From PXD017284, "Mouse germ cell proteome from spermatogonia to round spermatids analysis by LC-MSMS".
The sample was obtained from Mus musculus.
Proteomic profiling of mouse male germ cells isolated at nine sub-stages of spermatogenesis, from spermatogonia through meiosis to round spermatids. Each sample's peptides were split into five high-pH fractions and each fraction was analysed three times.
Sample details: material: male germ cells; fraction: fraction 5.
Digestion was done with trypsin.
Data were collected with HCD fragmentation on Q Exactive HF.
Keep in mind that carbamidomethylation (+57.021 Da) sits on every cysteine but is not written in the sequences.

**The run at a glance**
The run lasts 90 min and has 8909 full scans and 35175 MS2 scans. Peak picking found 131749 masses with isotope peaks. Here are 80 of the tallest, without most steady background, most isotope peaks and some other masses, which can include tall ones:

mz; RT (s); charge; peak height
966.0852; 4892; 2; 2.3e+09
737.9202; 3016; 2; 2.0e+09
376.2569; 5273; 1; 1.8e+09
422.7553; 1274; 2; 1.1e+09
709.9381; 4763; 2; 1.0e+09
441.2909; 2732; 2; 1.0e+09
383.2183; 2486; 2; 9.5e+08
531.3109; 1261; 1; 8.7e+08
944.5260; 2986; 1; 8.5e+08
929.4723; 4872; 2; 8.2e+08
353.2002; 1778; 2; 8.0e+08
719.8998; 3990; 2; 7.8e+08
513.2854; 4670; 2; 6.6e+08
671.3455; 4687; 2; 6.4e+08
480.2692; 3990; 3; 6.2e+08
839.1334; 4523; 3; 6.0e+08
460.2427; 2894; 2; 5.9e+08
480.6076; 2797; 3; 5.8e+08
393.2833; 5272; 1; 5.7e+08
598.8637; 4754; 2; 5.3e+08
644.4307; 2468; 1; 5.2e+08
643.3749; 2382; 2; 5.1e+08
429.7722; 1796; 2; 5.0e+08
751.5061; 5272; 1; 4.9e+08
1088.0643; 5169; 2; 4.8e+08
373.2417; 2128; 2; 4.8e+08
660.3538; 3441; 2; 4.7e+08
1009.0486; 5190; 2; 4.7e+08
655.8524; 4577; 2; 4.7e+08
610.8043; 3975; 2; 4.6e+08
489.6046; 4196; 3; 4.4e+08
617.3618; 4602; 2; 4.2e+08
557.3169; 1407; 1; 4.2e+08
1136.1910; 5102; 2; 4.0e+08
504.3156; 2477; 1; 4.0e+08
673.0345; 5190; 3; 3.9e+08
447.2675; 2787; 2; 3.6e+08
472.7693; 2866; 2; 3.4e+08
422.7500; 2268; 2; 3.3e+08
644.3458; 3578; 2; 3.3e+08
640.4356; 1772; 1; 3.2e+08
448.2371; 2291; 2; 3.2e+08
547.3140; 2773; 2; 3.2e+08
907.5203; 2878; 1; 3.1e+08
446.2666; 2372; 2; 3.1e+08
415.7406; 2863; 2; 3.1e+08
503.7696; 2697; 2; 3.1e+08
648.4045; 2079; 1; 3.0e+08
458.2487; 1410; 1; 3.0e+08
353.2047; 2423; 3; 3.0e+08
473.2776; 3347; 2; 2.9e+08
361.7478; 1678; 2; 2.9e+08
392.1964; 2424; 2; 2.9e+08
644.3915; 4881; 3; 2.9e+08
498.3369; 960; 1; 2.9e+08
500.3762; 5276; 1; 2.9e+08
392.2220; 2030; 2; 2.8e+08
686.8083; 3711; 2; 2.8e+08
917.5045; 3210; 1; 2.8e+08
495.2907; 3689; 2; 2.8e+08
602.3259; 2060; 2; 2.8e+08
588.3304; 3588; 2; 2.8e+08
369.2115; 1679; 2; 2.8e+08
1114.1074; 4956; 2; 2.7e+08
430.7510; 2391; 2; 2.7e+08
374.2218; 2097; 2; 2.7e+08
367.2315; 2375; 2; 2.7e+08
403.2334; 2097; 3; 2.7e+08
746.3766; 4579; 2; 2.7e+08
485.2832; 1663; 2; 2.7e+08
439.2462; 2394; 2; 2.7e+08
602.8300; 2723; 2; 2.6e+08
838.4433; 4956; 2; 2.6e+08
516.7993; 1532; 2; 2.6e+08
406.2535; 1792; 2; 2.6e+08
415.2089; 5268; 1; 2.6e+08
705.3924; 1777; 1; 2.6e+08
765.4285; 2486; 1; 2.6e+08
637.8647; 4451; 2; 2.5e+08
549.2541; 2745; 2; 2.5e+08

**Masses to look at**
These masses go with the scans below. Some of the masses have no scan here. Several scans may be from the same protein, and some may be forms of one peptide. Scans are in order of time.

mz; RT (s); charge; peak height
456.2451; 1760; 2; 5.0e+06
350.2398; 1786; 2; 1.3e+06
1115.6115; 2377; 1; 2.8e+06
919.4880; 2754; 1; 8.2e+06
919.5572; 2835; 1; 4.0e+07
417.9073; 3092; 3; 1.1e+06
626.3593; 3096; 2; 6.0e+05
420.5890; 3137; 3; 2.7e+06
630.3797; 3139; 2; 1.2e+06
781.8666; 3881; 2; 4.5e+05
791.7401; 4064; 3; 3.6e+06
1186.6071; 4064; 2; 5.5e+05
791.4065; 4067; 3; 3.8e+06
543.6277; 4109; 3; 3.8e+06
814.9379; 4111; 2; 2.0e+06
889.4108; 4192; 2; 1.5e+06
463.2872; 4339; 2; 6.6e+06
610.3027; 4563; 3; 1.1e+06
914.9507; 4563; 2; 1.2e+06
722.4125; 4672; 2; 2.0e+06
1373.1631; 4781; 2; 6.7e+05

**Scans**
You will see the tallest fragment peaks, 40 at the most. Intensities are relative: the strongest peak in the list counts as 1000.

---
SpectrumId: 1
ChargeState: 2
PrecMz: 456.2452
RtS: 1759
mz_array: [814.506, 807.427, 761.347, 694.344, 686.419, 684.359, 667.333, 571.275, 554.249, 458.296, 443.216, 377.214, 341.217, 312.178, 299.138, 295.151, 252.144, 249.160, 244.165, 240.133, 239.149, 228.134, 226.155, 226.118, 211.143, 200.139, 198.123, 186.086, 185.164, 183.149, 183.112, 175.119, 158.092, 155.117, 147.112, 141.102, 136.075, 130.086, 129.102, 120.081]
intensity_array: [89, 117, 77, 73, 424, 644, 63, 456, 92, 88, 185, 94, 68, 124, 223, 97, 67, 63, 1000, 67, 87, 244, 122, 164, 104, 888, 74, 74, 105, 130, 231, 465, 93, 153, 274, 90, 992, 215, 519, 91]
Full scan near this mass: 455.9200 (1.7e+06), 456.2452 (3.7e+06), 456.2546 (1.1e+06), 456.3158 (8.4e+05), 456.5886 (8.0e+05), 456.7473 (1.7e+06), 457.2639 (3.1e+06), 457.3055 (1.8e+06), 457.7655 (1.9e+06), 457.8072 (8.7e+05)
Rank 1: NLLQMHR
Probability correct: 98%
Fragment assignments:
- 200.139: a2
- 684.359: y5
- 175.119: y1
- 571.275: y4
- 228.134: b2
- 443.216: y3
- 312.178: y2
- 295.151: y2-NH3
- 158.092: y1-NH3
- 554.249: y4-NH3
- 341.217: b3
- 667.333: y5-NH3

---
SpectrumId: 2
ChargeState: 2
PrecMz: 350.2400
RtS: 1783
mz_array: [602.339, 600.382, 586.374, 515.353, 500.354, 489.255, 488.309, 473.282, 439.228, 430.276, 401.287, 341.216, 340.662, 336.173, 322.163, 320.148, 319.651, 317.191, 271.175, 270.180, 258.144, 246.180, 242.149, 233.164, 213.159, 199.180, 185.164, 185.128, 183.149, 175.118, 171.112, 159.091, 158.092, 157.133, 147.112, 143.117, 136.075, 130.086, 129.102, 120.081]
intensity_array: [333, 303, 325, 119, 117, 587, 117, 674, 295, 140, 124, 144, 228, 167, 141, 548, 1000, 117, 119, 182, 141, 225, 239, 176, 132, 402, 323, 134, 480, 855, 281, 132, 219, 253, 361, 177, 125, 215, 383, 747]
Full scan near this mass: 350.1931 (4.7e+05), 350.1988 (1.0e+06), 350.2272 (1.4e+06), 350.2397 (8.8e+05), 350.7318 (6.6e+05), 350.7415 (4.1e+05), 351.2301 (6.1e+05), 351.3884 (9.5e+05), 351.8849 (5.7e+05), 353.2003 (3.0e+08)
Rank 1: LAVAVVK
Probability correct: 60%
Other contenders: LAGVLVK - 15%; IAVAVVK - 5%; other - 20%
Fragment assignments for the first candidate:
- 129.102: y1-H2O
- 147.112: y1
- 157.133: a2
- 246.180: y2
- 130.086: y1-NH3
- 185.128: b2
- 515.353: y5

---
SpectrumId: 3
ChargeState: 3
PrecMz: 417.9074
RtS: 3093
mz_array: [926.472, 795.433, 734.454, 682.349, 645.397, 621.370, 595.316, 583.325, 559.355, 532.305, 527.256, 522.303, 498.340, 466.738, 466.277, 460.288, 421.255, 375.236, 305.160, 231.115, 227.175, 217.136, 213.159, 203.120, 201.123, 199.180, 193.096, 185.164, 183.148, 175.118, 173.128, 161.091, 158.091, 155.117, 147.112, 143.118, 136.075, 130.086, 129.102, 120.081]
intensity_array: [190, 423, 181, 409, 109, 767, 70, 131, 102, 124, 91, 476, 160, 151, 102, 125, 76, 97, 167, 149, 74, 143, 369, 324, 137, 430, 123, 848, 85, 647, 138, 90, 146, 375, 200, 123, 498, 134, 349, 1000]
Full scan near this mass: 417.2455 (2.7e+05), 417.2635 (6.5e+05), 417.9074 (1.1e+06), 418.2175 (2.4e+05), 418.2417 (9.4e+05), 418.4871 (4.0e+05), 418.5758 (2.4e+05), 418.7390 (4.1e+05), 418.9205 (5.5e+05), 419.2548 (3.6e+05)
Rank 1: LIVMLSEYKR
Probability correct: 99%
Fragment assignments:
- 175.118: y1
- 136.075: immonium Y
- 199.180: a2
- 795.433: y6
- 682.349: y5
- 926.472: y7
- 158.091: y1-NH3
- 466.277: y3
- 227.175: b2
- 595.316: y4

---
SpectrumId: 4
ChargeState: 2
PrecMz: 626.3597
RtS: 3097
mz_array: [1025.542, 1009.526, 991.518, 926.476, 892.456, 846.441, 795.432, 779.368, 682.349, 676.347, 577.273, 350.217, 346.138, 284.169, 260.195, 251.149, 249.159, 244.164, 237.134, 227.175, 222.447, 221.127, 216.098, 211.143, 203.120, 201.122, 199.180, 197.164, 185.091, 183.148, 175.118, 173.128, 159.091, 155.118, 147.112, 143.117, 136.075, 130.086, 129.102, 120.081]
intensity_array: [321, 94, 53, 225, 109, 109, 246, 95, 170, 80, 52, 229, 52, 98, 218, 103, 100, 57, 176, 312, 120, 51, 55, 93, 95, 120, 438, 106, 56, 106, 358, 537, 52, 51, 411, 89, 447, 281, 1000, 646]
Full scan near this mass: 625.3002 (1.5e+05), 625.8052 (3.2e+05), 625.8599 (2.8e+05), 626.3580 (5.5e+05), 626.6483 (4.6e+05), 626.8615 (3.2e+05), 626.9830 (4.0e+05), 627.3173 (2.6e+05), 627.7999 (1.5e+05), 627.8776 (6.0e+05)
The same neutral mass as scan 3, at another charge and at about the same time. Recurring here: that scan's b2, y1, y5, y6 and y7.
Rank 1: LIVMLSEYKR
Probability correct: 98%
Fragment assignments:
- 136.075: immonium Y
- 199.180: a2
- 175.118: y1
- 1025.542: y8
- 227.175: b2
- 795.432: y6
- 926.476: y7
- 682.349: y5

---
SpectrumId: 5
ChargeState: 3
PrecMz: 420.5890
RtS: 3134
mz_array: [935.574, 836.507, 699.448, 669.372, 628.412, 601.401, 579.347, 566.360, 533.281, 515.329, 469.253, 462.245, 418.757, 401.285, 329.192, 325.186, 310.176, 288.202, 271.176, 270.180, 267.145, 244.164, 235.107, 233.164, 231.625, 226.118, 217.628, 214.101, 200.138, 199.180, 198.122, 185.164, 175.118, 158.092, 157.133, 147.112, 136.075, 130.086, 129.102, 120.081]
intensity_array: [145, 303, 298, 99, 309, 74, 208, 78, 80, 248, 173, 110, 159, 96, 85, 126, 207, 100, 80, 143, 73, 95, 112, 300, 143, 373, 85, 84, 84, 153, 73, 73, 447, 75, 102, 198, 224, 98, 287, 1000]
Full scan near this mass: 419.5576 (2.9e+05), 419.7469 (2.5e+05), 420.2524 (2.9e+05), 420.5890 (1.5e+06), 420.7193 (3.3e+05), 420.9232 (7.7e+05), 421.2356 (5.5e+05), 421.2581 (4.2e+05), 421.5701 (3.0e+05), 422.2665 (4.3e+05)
Rank 1: VPQVHALNILR
Probability correct: 99%
Fragment assignments:
- 175.118: y1
- 628.412: y5
- 836.507: y7
- 699.448: y6
- 515.329: y4
- 418.757: y7++
- 935.574: y8
- 325.186: b3
- 462.245: internal-PQVH
- 288.202: y2
- 401.285: y3
- 271.176: y2-NH3
- 533.281: internal-PQVHA
- 158.092: y1-NH3

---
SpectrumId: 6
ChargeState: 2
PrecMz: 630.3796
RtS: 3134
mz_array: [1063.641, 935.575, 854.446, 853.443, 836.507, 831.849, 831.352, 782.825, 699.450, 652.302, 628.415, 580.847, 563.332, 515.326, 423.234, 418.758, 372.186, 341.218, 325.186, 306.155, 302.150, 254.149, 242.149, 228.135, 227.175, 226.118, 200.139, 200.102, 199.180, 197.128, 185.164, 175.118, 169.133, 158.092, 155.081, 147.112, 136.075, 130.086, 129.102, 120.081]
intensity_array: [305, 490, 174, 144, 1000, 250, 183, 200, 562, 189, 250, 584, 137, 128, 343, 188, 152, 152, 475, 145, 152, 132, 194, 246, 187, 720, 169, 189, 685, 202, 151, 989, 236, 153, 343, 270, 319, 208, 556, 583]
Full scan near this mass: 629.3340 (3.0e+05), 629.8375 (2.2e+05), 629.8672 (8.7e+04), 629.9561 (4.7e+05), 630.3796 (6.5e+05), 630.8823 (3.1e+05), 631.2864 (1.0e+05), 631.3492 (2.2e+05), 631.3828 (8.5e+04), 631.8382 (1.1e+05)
Same neutral mass as scan 5, at another charge and at about the same time. Recurring here: scan 5's b3, y1, y4, y5, y6, y7, y7++ and y8.
Rank 1: VPQVHALNILR
Probability correct: 99%
Fragment assignments:
- 836.507: y7
- 175.118: y1
- 226.118: internal-PQ
- 199.180: internal-IL-CO
- 580.847: y10++
- 699.450: y6
- 935.575: y8
- 325.186: b3
- 1063.641: y9
- 628.415: y5
- 228.135: internal-QV
- 169.133: a2
- 197.128: b2
- 418.758: y7++
- 227.175: internal-IL
- 200.139: internal-QV-CO
- 158.092: y1-NH3
- 341.218: internal-LNI
- 515.326: y4

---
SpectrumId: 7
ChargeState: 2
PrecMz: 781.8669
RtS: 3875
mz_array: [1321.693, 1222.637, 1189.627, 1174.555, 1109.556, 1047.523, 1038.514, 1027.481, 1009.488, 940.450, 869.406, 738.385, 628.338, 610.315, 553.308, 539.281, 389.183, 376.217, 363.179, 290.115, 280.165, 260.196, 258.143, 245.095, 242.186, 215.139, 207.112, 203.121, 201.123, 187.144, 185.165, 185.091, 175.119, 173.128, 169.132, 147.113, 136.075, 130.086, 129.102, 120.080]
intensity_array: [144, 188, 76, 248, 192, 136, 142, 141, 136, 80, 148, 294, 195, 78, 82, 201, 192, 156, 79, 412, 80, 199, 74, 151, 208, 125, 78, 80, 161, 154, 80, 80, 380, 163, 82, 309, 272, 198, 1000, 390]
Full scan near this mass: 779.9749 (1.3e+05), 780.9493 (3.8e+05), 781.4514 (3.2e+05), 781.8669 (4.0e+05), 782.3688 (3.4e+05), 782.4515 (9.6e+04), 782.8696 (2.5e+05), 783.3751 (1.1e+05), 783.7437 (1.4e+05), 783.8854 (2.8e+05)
Rank 1: SAMVFSAMGAAYGTAK
Probability correct: 99%
Fragment assignments:
- 129.102: y1-H2O
- 290.115: b3
- 120.080: immonium F
- 147.113: y1
- 136.075: immonium Y
- 1174.555: y12
- 539.281: y5
- 130.086: y1-NH3
- 389.183: b4
- 201.123: y2-NH3
- 376.217: y4
- 869.406: y9
- 1027.481: y11
- 940.450: y10
- 610.315: y6

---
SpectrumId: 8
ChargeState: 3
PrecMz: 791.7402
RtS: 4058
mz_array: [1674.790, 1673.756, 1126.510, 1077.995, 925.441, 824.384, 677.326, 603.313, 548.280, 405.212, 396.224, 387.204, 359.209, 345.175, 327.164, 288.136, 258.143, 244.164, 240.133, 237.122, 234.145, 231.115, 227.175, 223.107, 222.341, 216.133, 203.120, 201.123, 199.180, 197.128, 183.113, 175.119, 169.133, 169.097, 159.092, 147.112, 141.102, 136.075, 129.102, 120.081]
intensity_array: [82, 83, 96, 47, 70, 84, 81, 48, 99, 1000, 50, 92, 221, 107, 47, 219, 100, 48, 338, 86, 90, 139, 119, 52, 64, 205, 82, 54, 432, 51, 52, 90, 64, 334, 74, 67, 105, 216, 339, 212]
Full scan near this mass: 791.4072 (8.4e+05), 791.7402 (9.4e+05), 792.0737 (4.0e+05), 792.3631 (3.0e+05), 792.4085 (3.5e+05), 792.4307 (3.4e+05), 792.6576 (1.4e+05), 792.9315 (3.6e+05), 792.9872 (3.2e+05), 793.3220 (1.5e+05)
Rank 1: LLSGLSKPVTSYSNTFEWQSK via the M+1 peak
Probability correct: 90%
Fragment assignments:
- 199.180: a2
- 129.102: y1-H2O
- 240.133: internal-LSG-H2O
- 136.075: immonium Y
- 120.081: immonium F
- 216.133: y2-H2O
- 227.175: b2
- 345.175: y3-NH3
- 258.143: internal-LSG
- 548.280: y4
- 1126.510: y9
- 234.145: y2
- 824.384: y6
- 1673.756: y14
- 677.326: y5
- 159.092: immonium W
- 925.441: y7
- 147.112: y1

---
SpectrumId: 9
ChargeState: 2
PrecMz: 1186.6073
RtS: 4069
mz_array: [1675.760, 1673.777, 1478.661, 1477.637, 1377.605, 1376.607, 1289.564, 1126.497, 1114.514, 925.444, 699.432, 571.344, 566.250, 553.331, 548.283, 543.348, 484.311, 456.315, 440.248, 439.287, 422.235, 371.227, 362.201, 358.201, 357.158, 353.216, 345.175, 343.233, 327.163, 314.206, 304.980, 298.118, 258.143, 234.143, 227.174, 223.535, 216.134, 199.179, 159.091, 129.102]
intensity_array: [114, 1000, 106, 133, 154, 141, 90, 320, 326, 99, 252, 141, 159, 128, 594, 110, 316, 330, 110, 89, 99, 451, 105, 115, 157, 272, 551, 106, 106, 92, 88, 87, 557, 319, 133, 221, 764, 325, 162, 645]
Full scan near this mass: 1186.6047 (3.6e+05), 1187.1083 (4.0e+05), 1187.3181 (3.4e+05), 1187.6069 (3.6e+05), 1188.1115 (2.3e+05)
Rank 1: LLSGLSKPVTSYSNTFEWQSK
Probability correct: 99%
Fragment assignments:
- 1673.777: y14
- 216.134: y2-H2O
- 129.102: y1-H2O
- 548.283: y4
- 258.143: internal-LSG
- 345.175: y3-NH3
- 371.227: b4
- 456.315: a5
- 199.179: a2
- 1126.497: y9
- 234.143: y2
- 484.311: b5
- 353.216: b4-H2O
- 699.432: b7
- 159.091: immonium W
- 1377.605: y11 isotope
- 1376.607: y11
- 571.344: b6
- 1477.637: y12
- 227.174: b2
- 553.331: b6-H2O
- 543.348: a6
- 343.233: a4
- 362.201: y3
- 925.444: y7
- 314.206: b3
- 1289.564: y10

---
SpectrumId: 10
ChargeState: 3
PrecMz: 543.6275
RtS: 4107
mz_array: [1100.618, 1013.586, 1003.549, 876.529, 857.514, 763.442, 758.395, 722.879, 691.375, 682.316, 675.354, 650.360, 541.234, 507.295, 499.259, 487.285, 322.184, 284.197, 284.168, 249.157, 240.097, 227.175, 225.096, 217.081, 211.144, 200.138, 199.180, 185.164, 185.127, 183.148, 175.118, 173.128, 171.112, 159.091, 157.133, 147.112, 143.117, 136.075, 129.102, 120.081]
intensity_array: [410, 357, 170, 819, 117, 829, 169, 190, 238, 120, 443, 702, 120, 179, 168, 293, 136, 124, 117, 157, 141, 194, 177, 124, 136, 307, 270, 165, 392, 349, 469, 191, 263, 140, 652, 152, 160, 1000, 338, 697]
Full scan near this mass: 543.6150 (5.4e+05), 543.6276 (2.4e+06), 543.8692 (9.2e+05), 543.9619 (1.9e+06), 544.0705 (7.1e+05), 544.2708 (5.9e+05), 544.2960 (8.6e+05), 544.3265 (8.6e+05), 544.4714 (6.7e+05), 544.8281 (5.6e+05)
Rank 1: IASEQSHLISQLFR
Probability correct: 99%
Fragment assignments:
- 763.442: y6
- 876.529: y7
- 650.360: y5
- 120.081: immonium F
- 157.133: a2
- 175.118: y1
- 1100.618: y9
- 185.127: b2
- 1013.586: y8
- 199.180: internal-LI-CO
- 227.175: internal-LI
- 722.879: y12++
- 507.295: y8++
- 225.096: internal-SH
- 758.395: y13++
- 322.184: y2
- 217.081: internal-SE

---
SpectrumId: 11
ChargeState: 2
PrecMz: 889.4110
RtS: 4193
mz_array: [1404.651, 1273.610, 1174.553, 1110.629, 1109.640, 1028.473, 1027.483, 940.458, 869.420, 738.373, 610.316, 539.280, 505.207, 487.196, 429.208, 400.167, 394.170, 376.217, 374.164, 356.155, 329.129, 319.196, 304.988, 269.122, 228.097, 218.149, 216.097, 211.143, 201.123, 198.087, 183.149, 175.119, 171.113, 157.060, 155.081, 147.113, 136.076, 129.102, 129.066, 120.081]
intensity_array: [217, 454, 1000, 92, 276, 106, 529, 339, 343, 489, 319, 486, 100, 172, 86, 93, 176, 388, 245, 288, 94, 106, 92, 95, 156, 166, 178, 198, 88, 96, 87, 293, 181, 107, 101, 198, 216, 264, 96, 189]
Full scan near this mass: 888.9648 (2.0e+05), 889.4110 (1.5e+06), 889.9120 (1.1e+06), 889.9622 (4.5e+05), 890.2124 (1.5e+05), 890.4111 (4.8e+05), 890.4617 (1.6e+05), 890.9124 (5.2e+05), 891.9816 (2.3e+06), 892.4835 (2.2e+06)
Compared with scan 7, this peptide measures about 215.09 Da heavier. Recurring here: that scan's y1, y4, y5, y6, y9, y10, y11 and y12. Shifted by that mass: that scan's b3 to 505.207 (b6 here).
Rank 1: GASSAMVFSAMGAAYGTAK
Probability correct: 99%
Fragment assignments:
- 1174.553: y12
- 1027.483: y11
- 738.373: y8
- 539.280: y5
- 1273.610: y13
- 376.217: y4
- 869.420: y9
- 940.458: y10
- 610.316: y6
- 356.155: b5-H2O
- 129.102: y1-H2O
- 374.164: b5
- 1404.651: y14
- 136.076: immonium Y
- 147.113: y1
- 120.081: immonium F
- 216.097: b3
- 487.196: b6-H2O
- 218.149: y2
- 319.196: y3
- 505.207: b6
- 129.066: b2
- 198.087: b3-H2O
- 201.123: y2-NH3

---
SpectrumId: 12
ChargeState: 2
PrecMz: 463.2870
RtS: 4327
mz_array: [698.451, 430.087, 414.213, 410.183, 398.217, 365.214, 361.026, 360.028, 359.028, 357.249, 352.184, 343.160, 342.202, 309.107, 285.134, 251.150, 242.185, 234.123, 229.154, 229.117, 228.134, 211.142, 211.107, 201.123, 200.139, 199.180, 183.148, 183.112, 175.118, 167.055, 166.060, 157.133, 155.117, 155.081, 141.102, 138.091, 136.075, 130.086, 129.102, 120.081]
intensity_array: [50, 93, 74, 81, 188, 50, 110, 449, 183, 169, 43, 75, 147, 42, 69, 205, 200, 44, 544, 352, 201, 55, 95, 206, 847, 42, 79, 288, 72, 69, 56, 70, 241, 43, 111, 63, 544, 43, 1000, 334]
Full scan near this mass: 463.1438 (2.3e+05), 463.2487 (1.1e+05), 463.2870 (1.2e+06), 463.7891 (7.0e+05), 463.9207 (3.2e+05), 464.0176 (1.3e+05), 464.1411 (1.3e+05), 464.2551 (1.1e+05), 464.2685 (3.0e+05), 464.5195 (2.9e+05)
Rank 1: none found

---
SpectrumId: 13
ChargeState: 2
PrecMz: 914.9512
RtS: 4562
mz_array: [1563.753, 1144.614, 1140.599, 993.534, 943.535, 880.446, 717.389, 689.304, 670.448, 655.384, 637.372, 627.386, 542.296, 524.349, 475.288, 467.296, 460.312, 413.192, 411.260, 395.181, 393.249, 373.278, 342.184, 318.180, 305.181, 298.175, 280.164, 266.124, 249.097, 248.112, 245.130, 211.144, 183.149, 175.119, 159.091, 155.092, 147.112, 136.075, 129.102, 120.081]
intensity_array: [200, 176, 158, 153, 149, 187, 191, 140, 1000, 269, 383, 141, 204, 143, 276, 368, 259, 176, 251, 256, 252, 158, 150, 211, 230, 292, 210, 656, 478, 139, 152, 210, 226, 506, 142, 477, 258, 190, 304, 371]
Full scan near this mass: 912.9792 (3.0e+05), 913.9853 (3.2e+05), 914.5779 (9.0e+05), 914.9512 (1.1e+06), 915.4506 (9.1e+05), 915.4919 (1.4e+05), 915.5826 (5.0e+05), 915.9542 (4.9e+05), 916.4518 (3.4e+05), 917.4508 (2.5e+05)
Rank 1: HQFFEFLYNQGIGTK
Probability correct: 99%
Fragment assignments:
- 266.124: b2
- 249.097: b2-NH3
- 120.081: immonium F
- 129.102: y1-H2O
- 475.288: y5
- 147.112: y1
- 395.181: b3-H2O
- 305.181: y3
- 717.389: y7
- 136.075: immonium Y
- 880.446: y8
- 413.192: b3
- 1140.599: y10
- 993.534: y9
- 689.304: b5
- 248.112: b2-H2O

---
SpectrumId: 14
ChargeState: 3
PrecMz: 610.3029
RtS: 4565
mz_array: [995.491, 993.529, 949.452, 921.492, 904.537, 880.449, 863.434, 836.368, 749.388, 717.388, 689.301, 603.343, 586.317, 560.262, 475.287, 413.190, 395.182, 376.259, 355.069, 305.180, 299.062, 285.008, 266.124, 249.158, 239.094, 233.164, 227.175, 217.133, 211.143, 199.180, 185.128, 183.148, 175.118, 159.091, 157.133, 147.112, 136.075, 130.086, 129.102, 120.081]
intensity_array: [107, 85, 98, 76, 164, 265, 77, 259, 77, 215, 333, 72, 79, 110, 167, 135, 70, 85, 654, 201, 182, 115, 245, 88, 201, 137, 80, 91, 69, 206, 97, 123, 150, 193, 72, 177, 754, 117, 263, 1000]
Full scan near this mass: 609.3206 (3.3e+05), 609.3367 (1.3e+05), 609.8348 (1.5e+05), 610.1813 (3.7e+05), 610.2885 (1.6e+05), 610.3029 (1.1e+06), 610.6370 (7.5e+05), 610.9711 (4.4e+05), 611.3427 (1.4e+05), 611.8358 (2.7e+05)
The same neutral mass as scan 13, at another charge and at about the same time. Shared peaks include that scan's b3, b5, y1, y3, y5, y7, y8 and y9.
Rank 1: HQFFEFLYNQGIGTK
Probability correct: 99%
Fragment assignments:
- 120.081: immonium F
- 136.075: immonium Y
- 689.301: b5
- 880.449: y8
- 129.102: y1-H2O
- 836.368: b6
- 266.124: b2
- 717.388: y7
- 305.180: y3
- 147.112: y1
- 475.287: y5
- 413.190: b3
- 130.086: y1-NH3
- 560.262: b4
- 949.452: b7
- 993.529: y9
- 586.317: y6-NH3
- 603.343: y6
- 395.182: b3-H2O

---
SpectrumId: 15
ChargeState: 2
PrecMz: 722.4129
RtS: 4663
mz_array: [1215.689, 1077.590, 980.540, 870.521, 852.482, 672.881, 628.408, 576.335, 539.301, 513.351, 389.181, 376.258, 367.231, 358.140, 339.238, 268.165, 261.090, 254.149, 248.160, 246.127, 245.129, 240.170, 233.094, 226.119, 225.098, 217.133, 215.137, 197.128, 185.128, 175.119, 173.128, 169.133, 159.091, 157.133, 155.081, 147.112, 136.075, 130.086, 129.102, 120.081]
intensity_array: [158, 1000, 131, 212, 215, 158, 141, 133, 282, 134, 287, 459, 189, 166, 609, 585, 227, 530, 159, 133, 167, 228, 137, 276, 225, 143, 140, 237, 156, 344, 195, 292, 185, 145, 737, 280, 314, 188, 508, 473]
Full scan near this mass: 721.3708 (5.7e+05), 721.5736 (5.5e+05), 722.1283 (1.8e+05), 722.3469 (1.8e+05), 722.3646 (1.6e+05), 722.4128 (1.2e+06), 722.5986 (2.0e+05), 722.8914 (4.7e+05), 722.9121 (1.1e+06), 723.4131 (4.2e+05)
Rank 1: VPGLPQYLQSLTK
Probability correct: 99%
Fragment assignments:
- 1077.590: y9
- 339.238: a4
- 268.165: internal-PGL
- 254.149: b3
- 129.102: y1-H2O
- 136.075: immonium Y
- 169.133: a2
- 389.181: internal-PQY
- 539.301: y9++
- 147.112: y1
- 197.128: b2
- 852.482: y7
- 367.231: b4
- 130.086: y1-NH3
- 248.160: y2
- 672.881: y12++
- 576.335: y5
- 980.540: y8

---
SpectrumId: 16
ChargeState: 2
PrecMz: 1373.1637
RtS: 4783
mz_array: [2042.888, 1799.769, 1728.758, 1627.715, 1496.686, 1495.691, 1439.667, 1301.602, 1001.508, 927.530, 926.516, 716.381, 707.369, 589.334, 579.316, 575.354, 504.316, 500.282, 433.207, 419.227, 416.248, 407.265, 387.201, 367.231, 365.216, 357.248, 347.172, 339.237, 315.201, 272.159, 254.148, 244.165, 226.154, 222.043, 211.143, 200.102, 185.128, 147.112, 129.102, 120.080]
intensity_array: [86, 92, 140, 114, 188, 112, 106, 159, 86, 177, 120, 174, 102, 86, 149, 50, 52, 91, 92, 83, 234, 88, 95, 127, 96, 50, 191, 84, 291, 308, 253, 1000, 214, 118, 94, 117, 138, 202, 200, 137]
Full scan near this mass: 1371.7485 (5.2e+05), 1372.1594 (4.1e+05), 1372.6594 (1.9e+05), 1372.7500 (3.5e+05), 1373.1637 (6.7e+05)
Rank 1: LASLFGLDQATMGHGN[Deamidated]EFFQYTAPK via the M+1 peak
Probability correct: 60%
Other contenders: LASLFGLDQATMGHGNEFFQYTAPK via the M+2 peak - 30%
The 1 Da shift has two readings: isotope or deamidation.
Fragment assignments for the first candidate:
- 244.165: y2
- 272.159: b3
- 315.201: y3
- 254.148: b3-H2O
- 416.248: y4
- 226.154: y2-H2O
- 147.112: y1
- 129.102: y1-H2O
- 1496.686: y13
- 579.316: y5
- 1728.758: y15
- 185.128: b2
- 120.080: immonium F
- 367.231: b4-H2O
- 200.102: internal-QA
- 1627.715: y14
- 1439.667: y12
- 707.369: y6
- 433.207: internal-FGLD
- 2042.888: y18
- 589.334: b6
- 1001.508: y8
- 419.227: internal-ASLF

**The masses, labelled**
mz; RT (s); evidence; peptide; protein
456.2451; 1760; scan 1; NLLQMHR; Thada
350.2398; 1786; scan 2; LAVAVVK (uncertain); TF of Bos taurus, a contaminant, if the peptide is right
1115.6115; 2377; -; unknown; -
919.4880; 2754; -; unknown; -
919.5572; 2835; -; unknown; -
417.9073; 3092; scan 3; LIVMLSEYKR; Bub1
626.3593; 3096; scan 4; LIVMLSEYKR; Bub1
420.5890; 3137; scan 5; VPQVHALNILR; Thada
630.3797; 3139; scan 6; VPQVHALNILR; Thada
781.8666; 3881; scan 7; SAMVFSAMGAAYGTAK; Atp6v0c
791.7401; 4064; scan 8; LLSGLSKPVTSYSNTFEWQSK via the M+1 peak; Bub1
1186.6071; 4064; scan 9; LLSGLSKPVTSYSNTFEWQSK; Bub1
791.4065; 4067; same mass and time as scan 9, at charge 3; LLSGLSKPVTSYSNTFEWQSK; Bub1
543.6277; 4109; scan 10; IASEQSHLISQLFR; Thada
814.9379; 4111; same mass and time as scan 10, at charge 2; IASEQSHLISQLFR; Thada
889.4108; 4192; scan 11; GASSAMVFSAMGAAYGTAK; Atp6v0c
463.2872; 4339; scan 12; unknown; -
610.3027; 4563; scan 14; HQFFEFLYNQGIGTK; Bub1
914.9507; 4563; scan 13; HQFFEFLYNQGIGTK; Bub1
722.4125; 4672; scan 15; VPGLPQYLQSLTK; Thada
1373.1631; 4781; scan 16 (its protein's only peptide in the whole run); LASLFGLDQATMGHGN[Deamidated]EFFQYTAPK via the M+1 peak (uncertain); Fkbp15 (rests on one peptide)

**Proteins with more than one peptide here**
- Scans 1, 5, 6, 10 and 15: 4 peptides of tRNA (32-2'-O)-methyltransferase regulator THADA (Thada, A8C756). These scans cover residues 417-423, 1196-1206, 1501-1513 and 1864-1877 of its 1938 residues.
- Scans 3, 4, 8, 9, 13 and 14: 3 peptides of Mitotic checkpoint serine/threonine-protein kinase BUB1 (Bub1, O08901). These scans cover residues 83-97, 724-744 and 1046-1055 of its 1058 residues.
- Scans 7 and 11: 2 peptides of V-type proton ATPase 16 kDa proteolipid subunit c (Atp6v0c, P63082). These scans cover residues 18-36 of its 155 residues.